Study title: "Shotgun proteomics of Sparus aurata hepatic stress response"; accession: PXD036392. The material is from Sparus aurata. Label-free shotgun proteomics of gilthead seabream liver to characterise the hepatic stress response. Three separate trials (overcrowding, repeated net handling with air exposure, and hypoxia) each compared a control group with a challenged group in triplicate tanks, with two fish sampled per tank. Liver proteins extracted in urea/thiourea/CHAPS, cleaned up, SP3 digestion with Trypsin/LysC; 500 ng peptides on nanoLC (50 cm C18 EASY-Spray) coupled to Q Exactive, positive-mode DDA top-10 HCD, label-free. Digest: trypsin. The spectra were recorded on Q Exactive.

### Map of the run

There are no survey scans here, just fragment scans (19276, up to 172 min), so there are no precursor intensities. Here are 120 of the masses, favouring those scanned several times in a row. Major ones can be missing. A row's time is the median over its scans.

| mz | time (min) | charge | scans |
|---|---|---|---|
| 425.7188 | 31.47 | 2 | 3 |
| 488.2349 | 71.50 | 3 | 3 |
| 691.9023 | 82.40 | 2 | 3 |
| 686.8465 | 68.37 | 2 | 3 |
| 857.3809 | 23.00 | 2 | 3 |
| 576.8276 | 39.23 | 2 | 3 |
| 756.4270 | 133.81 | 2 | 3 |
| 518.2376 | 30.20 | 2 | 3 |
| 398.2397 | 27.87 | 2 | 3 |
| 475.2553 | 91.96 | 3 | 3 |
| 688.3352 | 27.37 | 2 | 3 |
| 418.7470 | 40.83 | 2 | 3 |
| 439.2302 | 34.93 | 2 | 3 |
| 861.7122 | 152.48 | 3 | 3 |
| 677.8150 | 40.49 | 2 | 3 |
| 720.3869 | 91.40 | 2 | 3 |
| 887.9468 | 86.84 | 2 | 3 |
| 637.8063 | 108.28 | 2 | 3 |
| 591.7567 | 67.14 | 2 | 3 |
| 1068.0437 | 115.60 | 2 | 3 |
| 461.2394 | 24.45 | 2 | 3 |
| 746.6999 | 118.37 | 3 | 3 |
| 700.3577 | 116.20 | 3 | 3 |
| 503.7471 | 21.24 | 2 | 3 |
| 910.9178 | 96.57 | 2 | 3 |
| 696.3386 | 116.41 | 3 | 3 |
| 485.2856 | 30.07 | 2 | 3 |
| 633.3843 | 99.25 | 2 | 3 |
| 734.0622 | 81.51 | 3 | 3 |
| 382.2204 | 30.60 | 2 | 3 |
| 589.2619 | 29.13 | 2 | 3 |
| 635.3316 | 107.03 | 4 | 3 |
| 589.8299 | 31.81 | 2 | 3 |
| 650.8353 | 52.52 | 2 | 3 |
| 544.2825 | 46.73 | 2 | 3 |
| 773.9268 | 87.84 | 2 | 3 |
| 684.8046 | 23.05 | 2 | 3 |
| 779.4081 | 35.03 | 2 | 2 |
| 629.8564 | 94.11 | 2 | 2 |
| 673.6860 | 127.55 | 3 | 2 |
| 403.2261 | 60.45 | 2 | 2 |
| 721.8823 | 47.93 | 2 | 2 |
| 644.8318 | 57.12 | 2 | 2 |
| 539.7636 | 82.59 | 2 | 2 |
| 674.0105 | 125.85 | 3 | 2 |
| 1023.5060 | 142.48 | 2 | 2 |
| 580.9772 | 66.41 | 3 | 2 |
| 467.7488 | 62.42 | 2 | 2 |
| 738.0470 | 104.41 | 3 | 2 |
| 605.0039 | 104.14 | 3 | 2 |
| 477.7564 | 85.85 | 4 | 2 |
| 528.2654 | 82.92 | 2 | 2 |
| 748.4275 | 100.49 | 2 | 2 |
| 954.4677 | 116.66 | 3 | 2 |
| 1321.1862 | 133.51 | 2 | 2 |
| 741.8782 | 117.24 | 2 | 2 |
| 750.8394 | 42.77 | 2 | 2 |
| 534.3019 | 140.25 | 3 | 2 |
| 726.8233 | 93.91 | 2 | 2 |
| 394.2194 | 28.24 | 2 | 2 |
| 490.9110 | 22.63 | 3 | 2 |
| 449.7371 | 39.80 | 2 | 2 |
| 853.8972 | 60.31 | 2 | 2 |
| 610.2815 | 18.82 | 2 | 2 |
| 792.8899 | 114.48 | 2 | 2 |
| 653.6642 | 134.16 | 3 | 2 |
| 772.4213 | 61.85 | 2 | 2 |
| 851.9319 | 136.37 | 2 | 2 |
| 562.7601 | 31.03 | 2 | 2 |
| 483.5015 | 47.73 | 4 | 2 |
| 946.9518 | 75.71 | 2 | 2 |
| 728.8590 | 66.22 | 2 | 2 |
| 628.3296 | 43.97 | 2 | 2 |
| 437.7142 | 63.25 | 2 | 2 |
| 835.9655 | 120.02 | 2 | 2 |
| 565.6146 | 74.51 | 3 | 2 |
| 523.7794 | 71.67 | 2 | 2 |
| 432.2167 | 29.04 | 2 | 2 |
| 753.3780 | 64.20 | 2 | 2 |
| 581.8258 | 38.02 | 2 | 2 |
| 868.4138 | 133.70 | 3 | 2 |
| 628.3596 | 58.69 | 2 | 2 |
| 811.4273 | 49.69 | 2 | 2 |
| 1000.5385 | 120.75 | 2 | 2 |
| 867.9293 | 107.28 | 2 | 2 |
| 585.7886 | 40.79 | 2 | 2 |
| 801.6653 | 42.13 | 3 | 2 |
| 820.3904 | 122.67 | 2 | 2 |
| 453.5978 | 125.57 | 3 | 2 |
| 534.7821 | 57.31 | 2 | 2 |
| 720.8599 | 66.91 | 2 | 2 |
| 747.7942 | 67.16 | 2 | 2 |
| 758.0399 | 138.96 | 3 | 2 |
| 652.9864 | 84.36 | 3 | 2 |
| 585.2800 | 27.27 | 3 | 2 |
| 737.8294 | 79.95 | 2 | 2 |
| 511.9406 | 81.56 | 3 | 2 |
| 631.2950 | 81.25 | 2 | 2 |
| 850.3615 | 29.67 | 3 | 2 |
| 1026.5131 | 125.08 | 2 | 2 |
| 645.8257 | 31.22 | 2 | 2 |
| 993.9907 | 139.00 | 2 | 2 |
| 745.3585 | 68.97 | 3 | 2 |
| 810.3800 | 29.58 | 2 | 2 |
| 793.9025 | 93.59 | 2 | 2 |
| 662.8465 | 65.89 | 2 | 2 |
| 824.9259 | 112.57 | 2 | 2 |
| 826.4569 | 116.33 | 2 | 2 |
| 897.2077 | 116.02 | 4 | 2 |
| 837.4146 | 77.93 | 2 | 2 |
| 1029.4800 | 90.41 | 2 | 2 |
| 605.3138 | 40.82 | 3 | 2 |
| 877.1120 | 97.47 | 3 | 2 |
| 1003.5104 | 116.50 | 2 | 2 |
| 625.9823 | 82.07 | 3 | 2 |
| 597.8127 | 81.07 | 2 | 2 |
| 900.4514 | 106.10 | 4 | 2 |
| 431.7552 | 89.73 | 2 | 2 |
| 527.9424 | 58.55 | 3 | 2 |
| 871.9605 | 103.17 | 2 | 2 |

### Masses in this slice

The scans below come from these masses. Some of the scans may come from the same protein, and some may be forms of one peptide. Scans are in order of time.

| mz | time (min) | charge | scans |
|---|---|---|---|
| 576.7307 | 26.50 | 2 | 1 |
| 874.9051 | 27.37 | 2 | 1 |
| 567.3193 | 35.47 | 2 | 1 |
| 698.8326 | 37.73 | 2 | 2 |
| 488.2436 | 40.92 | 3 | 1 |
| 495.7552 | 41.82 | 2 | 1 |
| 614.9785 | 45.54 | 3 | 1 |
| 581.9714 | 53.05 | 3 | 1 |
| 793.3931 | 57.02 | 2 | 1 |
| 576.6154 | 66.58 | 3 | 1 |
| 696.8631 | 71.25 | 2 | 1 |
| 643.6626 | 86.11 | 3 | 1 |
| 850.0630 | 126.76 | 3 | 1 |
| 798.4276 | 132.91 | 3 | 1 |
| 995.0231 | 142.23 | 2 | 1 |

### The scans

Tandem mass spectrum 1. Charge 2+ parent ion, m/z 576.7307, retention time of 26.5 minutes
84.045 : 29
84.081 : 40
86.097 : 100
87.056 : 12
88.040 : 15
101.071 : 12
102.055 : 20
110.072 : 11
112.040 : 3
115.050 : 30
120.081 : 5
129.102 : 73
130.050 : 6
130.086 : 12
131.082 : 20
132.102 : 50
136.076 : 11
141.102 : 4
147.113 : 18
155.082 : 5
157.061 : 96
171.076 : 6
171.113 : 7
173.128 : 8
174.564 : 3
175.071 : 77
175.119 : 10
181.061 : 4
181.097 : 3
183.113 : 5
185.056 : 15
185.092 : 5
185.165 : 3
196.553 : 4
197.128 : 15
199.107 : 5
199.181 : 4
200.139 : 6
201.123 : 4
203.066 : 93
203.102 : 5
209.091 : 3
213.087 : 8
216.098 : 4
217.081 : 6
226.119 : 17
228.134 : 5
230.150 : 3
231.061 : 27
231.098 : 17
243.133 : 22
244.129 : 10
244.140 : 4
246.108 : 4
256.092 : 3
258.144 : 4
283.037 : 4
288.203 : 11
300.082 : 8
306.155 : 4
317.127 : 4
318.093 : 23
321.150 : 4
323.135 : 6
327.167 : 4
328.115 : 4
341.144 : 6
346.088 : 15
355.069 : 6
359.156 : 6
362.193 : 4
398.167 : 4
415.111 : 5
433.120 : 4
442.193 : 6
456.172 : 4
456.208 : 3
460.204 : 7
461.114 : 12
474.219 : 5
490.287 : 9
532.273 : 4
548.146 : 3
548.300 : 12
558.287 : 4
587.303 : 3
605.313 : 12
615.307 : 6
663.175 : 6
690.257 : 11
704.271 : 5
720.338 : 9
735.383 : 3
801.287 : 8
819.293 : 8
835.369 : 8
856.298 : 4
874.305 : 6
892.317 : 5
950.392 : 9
Rank 1: SDDDDDKTEL
Confidence in the match: high
Source protein: Protein disulfide-isomerase (PDIA3, A0A671XUZ4)
Fragment assignments: 86.10 immonium L/I, 203.07 b2, 175.07 a2, 132.10 y1, 84.08 immonium K-NH3, 84.05 immonium E-H2O, 318.09 b3, 243.13 y2-H2O, 102.06 immonium E, 185.06 b2-H2O, 346.09 int(DDD), 88.04 immonium D, 461.11 int(DDDD), 605.31 y5, 950.39 y8, 490.29 y4, 720.34 y6, 300.08 b3-H2O, 835.37 y7, 460.20 int(DDKT), 359.16 int(DDK), 663.18 b6, 874.31 b8-H2O, 892.32 b8, 415.11 b4-H2O, 474.22 int(DKTE), 433.12 b4, 362.19 y3, 548.15 b5, 587.30 y5-H2O

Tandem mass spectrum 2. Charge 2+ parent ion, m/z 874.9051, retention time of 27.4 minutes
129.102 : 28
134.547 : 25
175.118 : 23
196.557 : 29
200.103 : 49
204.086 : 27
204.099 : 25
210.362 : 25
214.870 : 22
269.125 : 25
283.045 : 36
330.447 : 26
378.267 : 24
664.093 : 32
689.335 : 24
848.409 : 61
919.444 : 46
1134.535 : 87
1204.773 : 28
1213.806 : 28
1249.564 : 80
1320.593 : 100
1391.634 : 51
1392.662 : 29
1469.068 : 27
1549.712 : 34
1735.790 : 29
Rank 1: AQSAAADSQANTELSER
Confidence in the match: high
Source protein: ELKS/RAB6-interacting/CAST family member 1 (LOC115595301, A0A671VQJ0)
Fragment assignments: 1320.59 y12, 1134.54 y10, 1249.56 y11, 848.41 y7, 1391.63 y13, 200.10 b2, 919.44 y8, 1549.71 y15, 269.13 b3-H2O, 175.12 y1

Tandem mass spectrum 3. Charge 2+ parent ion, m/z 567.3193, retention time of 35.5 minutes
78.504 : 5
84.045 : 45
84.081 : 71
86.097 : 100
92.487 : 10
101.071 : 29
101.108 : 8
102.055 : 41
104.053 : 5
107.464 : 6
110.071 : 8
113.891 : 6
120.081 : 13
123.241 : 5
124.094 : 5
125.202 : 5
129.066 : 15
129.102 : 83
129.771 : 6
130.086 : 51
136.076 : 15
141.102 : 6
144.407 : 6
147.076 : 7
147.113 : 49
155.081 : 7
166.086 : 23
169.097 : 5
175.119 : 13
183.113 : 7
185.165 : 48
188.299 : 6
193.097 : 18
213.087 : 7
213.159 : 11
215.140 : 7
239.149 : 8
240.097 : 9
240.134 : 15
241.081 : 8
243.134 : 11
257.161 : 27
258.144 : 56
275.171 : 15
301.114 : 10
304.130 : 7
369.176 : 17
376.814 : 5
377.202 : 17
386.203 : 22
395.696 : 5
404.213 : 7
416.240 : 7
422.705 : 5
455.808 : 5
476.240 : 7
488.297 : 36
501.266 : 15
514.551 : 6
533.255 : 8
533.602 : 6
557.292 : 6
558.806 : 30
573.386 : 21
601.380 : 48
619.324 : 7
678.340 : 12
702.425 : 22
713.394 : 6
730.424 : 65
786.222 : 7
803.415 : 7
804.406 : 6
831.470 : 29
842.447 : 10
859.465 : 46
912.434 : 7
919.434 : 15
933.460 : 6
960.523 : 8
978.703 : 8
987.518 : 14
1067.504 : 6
Rank 1: RAFLIEEQK
Confidence in the match: fairly high
Source protein: Large ribosomal subunit protein eL34 (RPL34, A0A671YYG0)
Fragment assignments: 86.10 immonium L/I, 129.10 y1-H2O, 84.08 immonium K-NH3, 730.42 b6, 258.14 y2-NH3, 130.09 y1-NH3, 147.11 y1, 601.38 b5, 859.47 b7, 84.05 immonium E-H2O, 102.06 immonium E, 488.30 b4, 558.81 p-NH3^2, 831.47 a7, 101.07 immonium Q, 257.16 y2-H2O, 386.20 y3-H2O, 702.43 a6, 573.39 a5, 275.17 y2, 987.52 b8, 120.08 immonium F, 842.45 b7-NH3, 533.26 y4, 101.11 immonium K, 404.21 y3, 713.39 b6-NH3

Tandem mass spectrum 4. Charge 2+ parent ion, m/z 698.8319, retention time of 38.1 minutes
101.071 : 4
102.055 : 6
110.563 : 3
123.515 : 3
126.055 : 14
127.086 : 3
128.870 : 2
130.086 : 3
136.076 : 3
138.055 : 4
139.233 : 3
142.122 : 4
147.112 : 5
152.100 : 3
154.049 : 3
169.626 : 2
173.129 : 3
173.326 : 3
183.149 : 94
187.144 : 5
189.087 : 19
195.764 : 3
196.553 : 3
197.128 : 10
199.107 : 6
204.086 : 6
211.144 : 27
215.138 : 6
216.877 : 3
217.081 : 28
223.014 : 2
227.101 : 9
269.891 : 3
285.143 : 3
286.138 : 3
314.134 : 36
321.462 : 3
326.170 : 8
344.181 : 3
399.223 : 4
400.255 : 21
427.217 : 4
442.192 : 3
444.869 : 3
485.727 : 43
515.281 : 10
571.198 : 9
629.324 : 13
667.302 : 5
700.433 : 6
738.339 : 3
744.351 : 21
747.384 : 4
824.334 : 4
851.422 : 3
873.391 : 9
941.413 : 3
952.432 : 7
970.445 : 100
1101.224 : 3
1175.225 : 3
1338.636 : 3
Rank 1: SEPIPEN(deam)NDGPVK
Confidence in the match: fairly high
Source protein: Protein disulfide-isomerase (PDIA3, A0A671XUZ4)
Fragment assignments: 970.45 y9, 183.15 int(PI-CO), 485.73 y9^2, 314.13 b3, 217.08 b2, 211.14 int(PI), 744.35 y7, 400.26 y4, 189.09 a2, 629.32 y6, 515.28 y5, 197.13 int(PV), 571.20 int(PEN(deam)ND), 873.39 y8, 227.10 int(EP), 952.43 y9-H2O, 102.06 immonium E, 199.11 int(EP-CO), 147.11 y1, 427.22 b4, 399.22 a4, 130.09 y1-NH3, 286.14 a3

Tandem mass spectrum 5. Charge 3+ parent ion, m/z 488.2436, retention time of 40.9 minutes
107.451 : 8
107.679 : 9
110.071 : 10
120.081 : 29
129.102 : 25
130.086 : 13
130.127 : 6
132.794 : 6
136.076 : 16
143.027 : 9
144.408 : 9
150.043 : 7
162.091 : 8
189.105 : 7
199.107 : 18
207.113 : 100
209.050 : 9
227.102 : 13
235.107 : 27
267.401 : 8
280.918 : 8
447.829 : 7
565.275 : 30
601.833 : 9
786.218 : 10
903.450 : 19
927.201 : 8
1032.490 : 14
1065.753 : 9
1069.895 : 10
Rank 1: SFVPEDENLREK
Confidence in the match: fairly high
Source protein: Un-named hu7910 (A0A671WG63)
Fragment assignments: 207.11 a2, 565.28 y9^2, 120.08 immonium F, 235.11 b2, 129.10 y1-H2O, 903.45 y7, 199.11 int(PE-CO), 1032.49 y8, 130.09 y1-NH3, 227.10 int(PE)

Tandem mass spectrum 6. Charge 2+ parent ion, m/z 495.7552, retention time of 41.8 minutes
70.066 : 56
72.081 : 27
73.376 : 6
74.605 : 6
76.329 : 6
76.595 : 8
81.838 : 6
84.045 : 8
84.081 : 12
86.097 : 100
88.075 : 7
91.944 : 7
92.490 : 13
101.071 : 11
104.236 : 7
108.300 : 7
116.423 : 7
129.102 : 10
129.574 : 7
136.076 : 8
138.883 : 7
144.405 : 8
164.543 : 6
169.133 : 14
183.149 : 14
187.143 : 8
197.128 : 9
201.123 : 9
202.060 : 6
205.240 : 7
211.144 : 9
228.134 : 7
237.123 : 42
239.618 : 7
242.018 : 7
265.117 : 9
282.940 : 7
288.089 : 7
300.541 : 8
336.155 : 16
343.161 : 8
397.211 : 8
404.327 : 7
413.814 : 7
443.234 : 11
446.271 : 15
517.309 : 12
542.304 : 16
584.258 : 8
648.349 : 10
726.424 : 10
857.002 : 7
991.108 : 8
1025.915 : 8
Rank 1: LNDMASAIR
Confidence in the match: high
Source protein: Cytochrome c oxidase subunit 5A, mitochondrial (LOC115579772, A0A671XY11)
Fragment assignments: 86.10 immonium L/I, 446.27 y4, 517.31 y5, 648.35 y6, 343.16 b3, 228.13 b2

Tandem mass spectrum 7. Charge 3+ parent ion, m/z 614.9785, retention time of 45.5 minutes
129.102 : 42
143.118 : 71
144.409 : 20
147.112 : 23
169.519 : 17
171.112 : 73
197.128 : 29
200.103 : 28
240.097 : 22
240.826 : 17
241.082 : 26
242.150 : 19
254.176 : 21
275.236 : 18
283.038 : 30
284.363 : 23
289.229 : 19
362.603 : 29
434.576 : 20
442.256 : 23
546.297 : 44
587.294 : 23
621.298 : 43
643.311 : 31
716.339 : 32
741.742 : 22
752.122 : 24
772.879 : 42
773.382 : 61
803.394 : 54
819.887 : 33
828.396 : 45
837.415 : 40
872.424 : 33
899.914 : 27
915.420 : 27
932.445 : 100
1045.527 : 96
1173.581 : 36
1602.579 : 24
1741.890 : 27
Rank 1: VAQLEEQLEQENREK
Confidence in the match: high
Source protein: Myosin, heavy chain 11a, smooth muscle (MYH11, A0A671WGG3)
Fragment assignments: 932.45 y7, 1045.53 y8, 171.11 b2, 143.12 a2, 773.38 y12^2+i, 803.39 y6, 828.40 y13-NH3^2, 546.30 y4, 772.88 y12^2, 129.10 y1-H2O, 1173.58 y9, 872.42 y14^2, 716.34 y11^2, 200.10 int(AQ), 915.42 y7-NH3, 587.29 y9^2, 147.11 y1, 242.15 int(QL)

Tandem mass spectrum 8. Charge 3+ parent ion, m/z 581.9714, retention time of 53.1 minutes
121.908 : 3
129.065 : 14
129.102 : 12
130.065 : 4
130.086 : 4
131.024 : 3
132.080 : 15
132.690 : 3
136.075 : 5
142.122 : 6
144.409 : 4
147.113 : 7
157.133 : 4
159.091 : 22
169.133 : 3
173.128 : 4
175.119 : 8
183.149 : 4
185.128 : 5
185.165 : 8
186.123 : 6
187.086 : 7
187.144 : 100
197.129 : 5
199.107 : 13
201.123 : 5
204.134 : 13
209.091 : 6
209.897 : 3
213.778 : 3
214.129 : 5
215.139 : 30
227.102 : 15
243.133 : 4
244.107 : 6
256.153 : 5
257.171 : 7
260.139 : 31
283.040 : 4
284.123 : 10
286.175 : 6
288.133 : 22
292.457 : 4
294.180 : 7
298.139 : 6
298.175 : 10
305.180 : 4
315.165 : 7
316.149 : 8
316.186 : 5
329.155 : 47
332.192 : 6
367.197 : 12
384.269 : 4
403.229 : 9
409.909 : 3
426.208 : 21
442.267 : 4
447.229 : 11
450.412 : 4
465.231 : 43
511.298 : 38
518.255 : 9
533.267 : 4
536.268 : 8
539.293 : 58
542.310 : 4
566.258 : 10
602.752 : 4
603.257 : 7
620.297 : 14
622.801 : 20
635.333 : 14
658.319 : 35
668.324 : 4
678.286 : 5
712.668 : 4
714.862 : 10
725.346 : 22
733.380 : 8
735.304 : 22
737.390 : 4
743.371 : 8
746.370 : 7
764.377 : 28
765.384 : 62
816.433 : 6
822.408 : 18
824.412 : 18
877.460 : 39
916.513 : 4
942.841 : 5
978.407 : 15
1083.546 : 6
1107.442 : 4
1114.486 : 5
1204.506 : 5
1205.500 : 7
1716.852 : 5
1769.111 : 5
Rank 1: TITIALSDGGRPDNTGR
Confidence in the match: high
Source protein: Alanine--tRNA ligase (AARS, A0A671VHR4)
Fragment assignments: 187.14 a2, 765.38 y15^2, 465.23 y9^2, 658.32 y13^2, 215.14 b2, 622.80 y12^2, 447.23 y4, 298.18 b3-H2O, 566.26 y11^2, 714.86 y14^2, 316.15 int(LSD), 175.12 y1, 286.18 int(TIA), 298.14 int(LSD-H2O), 1114.49 y11-NH3, 316.19 b3, 197.13 b2-H2O
Likely interfering peptide: RGDPIPEGWGC(cam)DAQGK/3 at m/z 581.60, with 147.11 y1, 204.13 y2, 214.13 b2, 329.16 b3, 332.19 y3, 403.23 y4, 426.21 b4, 518.26 y5, 539.29 b5, 678.29 y6, 735.30 y7, 822.41 b8, 978.41 y9, 1107.44 y10, 1204.51 y11

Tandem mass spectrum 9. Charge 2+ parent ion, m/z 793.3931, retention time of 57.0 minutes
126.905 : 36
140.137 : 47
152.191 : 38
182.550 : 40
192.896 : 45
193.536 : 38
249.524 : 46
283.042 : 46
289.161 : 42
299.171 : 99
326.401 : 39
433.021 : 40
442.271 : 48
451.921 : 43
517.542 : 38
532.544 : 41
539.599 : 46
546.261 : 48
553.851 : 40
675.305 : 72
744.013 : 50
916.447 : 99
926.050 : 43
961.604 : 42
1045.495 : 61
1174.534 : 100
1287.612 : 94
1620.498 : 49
Against scan 7, the neutral mass is about 257.14 Da lighter. Shifted by that mass: that scan's y4 to 289.16 (y2 here), y6 to 546.26 (y4 here), y7 to 675.31 (y5 here), y9 to 916.45 (y7 here).
Rank 1: VAQLEEQLEQENR
Confidence in the match: high
Source protein: Myosin, heavy chain 11a, smooth muscle (MYH11, A0A671WGG3)
Fragment assignments: 1174.53 y9, 299.17 b3, 916.45 y7, 1287.61 y10, 675.31 y5, 1045.50 y8, 546.26 y4, 289.16 y2

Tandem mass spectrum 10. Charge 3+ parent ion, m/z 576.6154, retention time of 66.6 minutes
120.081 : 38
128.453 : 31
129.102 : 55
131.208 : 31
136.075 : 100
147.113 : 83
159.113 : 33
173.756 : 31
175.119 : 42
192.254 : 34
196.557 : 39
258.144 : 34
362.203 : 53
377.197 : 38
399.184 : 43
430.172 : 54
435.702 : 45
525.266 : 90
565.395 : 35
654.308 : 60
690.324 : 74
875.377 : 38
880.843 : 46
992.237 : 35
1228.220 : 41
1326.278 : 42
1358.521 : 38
Rank 1: YEHIFPTSVEYSQK
Confidence in the match: high
Source protein: a variant or close relative of VIT domain-containing protein (LOC115566878, A0A671W195)
Fragment assignments: 136.08 immonium Y, 525.27 y4, 147.11 y1, 690.32 b5, 654.31 y5, 129.10 y1-H2O, 430.17 b3, 362.20 y3, 377.20 y6^2, 120.08 immonium F, 258.14 y2-NH3

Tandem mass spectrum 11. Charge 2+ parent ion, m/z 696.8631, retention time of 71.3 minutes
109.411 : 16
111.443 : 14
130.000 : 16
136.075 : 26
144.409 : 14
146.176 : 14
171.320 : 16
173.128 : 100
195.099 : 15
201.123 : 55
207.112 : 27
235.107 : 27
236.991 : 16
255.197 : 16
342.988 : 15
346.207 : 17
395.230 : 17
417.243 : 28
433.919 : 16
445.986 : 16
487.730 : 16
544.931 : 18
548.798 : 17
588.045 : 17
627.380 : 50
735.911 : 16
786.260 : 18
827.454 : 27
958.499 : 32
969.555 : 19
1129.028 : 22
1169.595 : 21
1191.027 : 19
Rank 1: TVYAMEAPLAQAK
Confidence in the match: high
Source protein: Alanine--tRNA ligase (AARS, A0A671VHR4)
Fragment assignments: 173.13 a2, 201.12 b2, 627.38 y6, 958.50 y9, 417.24 y4, 827.45 y8, 207.11 int(YA-CO), 235.11 int(YA), 136.08 immonium Y, 346.21 y3

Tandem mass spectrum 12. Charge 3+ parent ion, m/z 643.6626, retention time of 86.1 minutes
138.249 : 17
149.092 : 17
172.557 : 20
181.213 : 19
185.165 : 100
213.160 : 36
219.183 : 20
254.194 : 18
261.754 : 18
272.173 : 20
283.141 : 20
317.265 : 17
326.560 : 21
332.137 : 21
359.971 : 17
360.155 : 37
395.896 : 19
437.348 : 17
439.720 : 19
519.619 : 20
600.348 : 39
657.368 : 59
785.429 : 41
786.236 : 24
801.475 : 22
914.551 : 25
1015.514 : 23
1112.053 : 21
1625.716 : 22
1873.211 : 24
Rank 1: IVGSPFDPTTEQGPQISR
Confidence in the match: fairly high
Source protein: Aldehyde dehydrogenase 1 family, member A2 (ALDH1A2, A0A671YRC6)
Fragment assignments: 185.17 a2, 657.37 y6, 785.43 y7, 600.35 y5, 360.16 int(PFD), 213.16 b2, 1015.51 b10, 283.14 int(QGP)

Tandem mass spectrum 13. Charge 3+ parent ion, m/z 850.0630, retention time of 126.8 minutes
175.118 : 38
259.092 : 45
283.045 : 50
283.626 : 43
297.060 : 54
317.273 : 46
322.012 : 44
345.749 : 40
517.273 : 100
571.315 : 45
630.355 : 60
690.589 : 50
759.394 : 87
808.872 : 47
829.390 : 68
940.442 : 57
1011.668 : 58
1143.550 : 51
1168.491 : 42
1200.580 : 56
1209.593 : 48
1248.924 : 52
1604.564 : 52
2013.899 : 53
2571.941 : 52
Rank 1: ISQLEEELEEEQSNMEIINDR
Confidence in the match: fairly high
Source protein: Myosin, heavy chain 11a, smooth muscle (MYH11, A0A671WGG3)
Fragment assignments: 517.27 y4, 759.39 y6, 829.39 b7, 630.36 y5, 1200.58 b10, 2013.90 b17-H2O, 571.32 b5, 175.12 y1

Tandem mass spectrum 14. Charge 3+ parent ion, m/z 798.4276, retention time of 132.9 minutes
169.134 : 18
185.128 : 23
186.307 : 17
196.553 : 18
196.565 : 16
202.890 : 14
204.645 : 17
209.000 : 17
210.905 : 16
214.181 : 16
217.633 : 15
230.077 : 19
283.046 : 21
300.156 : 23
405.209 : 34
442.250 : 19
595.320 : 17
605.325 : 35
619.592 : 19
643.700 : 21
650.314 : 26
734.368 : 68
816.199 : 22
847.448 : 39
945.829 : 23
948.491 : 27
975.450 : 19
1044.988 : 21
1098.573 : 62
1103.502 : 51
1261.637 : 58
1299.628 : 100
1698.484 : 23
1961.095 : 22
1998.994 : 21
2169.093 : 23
Rank 1: LADLVERDSVYLATIESLNSGK
Confidence in the match: fairly high
Source protein: Aldehyde dehydrogenase 1 family, member A2 (ALDH1A2, A0A671YRC6)
Fragment assignments: 734.37 y7, 1098.57 b10, 1261.64 b11, 847.45 y8, 605.33 y6, 405.21 y4, 948.49 y9, 185.13 b2, 300.16 b3

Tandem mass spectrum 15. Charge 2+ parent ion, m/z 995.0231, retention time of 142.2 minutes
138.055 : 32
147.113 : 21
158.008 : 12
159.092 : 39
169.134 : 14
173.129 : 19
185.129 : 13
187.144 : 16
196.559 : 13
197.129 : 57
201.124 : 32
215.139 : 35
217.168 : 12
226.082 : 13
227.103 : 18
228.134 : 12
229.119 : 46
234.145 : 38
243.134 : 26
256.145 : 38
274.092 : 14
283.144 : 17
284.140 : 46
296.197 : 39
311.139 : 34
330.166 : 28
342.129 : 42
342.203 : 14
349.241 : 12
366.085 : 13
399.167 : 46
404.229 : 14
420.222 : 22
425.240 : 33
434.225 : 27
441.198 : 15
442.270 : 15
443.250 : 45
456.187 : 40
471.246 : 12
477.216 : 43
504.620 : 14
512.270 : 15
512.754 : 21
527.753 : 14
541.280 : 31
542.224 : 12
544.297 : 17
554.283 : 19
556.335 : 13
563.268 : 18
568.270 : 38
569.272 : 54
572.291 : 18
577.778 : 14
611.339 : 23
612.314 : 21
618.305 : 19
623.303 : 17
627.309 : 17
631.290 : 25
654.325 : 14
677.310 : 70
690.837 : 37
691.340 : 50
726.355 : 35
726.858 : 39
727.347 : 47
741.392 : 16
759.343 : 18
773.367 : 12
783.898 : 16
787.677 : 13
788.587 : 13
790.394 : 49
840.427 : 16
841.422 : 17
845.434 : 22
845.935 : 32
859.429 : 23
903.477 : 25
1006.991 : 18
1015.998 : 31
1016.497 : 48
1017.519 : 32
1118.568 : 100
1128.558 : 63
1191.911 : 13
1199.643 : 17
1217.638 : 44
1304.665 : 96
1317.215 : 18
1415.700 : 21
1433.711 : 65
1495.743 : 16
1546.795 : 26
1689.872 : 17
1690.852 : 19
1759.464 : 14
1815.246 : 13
Rank 1: ITVELESVTNLLNEAESK
Confidence in the match: high
Source protein: Myosin, heavy chain 11a, smooth muscle (MYH11, A0A671WGG3)
Fragment assignments: 1118.57 y10, 1304.67 y12, 677.31 y6, 1433.71 y13, 197.13 b2-H2O, 790.39 y7, 443.25 b4, 1217.64 y11, 296.20 b3-H2O, 234.15 y2, 215.14 b2, 425.24 b4-H2O, 1017.52 y9, 330.17 int(TVE), 434.23 y4, 1546.80 y14, 903.48 y8, 147.11 y1, 1415.70 y13-H2O, 563.27 y5, 1199.64 b11, 187.14 a2, 442.27 int(TNLL), 342.20 int(VEL), 556.34 b5, 773.37 y7-NH3, 471.25 int(VELE)

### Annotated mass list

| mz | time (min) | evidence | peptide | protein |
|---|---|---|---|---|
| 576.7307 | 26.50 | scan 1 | SDDDDDKTEL | PDIA3 |
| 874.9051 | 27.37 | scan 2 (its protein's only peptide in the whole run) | AQSAAADSQANTELSER | ELKS/RAB6-interacting/CAST family member 1 (A0A671VQJ0) (rests on one peptide) |
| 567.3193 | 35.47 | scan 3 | RAFLIEEQK | RPL34 |
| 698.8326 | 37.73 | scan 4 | SEPIPEN(deam)NDGPVK | PDIA3 |
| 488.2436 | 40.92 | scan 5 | SFVPEDENLREK | Un-named hu7910 (A0A671WG63) |
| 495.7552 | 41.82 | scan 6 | LNDMASAIR | Cytochrome c oxidase subunit 5A, mitochondrial (A0A671XY11) |
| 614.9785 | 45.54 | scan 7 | VAQLEEQLEQENREK | MYH11 |
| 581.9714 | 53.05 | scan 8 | TITIALSDGGRPDNTGR | AARS |
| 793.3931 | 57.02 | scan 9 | VAQLEEQLEQENR | MYH11 |
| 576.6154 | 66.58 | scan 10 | YEHIFPTSVEYSQK | a variant or close relative of VIT domain-containing protein (A0A671W195) |
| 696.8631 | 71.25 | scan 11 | TVYAMEAPLAQAK | AARS |
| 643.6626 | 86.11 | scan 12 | IVGSPFDPTTEQGPQISR | ALDH1A2 |
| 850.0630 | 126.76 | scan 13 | ISQLEEELEEEQSNMEIINDR | MYH11 |
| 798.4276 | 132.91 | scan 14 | LADLVERDSVYLATIESLNSGK | ALDH1A2 |
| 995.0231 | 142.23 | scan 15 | ITVELESVTNLLNEAESK | MYH11 |

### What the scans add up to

- Scans 1 and 4: 2 peptides of Protein disulfide-isomerase (PDIA3, A0A671XUZ4). These scans cover residues 360-372 and 495-504 of its 504 residues.
- Scans 7, 9, 13 and 15: 4 peptides of Myosin, heavy chain 11a, smooth muscle (MYH11, A0A671WGG3). These scans cover residues 1292-1309, 1745-1765 and 1830-1844 of its 1943 residues.
- Scans 8 and 11: 2 peptides of Alanine--tRNA ligase (AARS, A0A671VHR4). These scans cover residues 312-328 and 673-685 of its 974 residues.
- Scans 12 and 14: 2 peptides of Aldehyde dehydrogenase 1 family, member A2 (ALDH1A2, A0A671YRC6). These scans cover residues 109-130 and 348-365 of its 534 residues.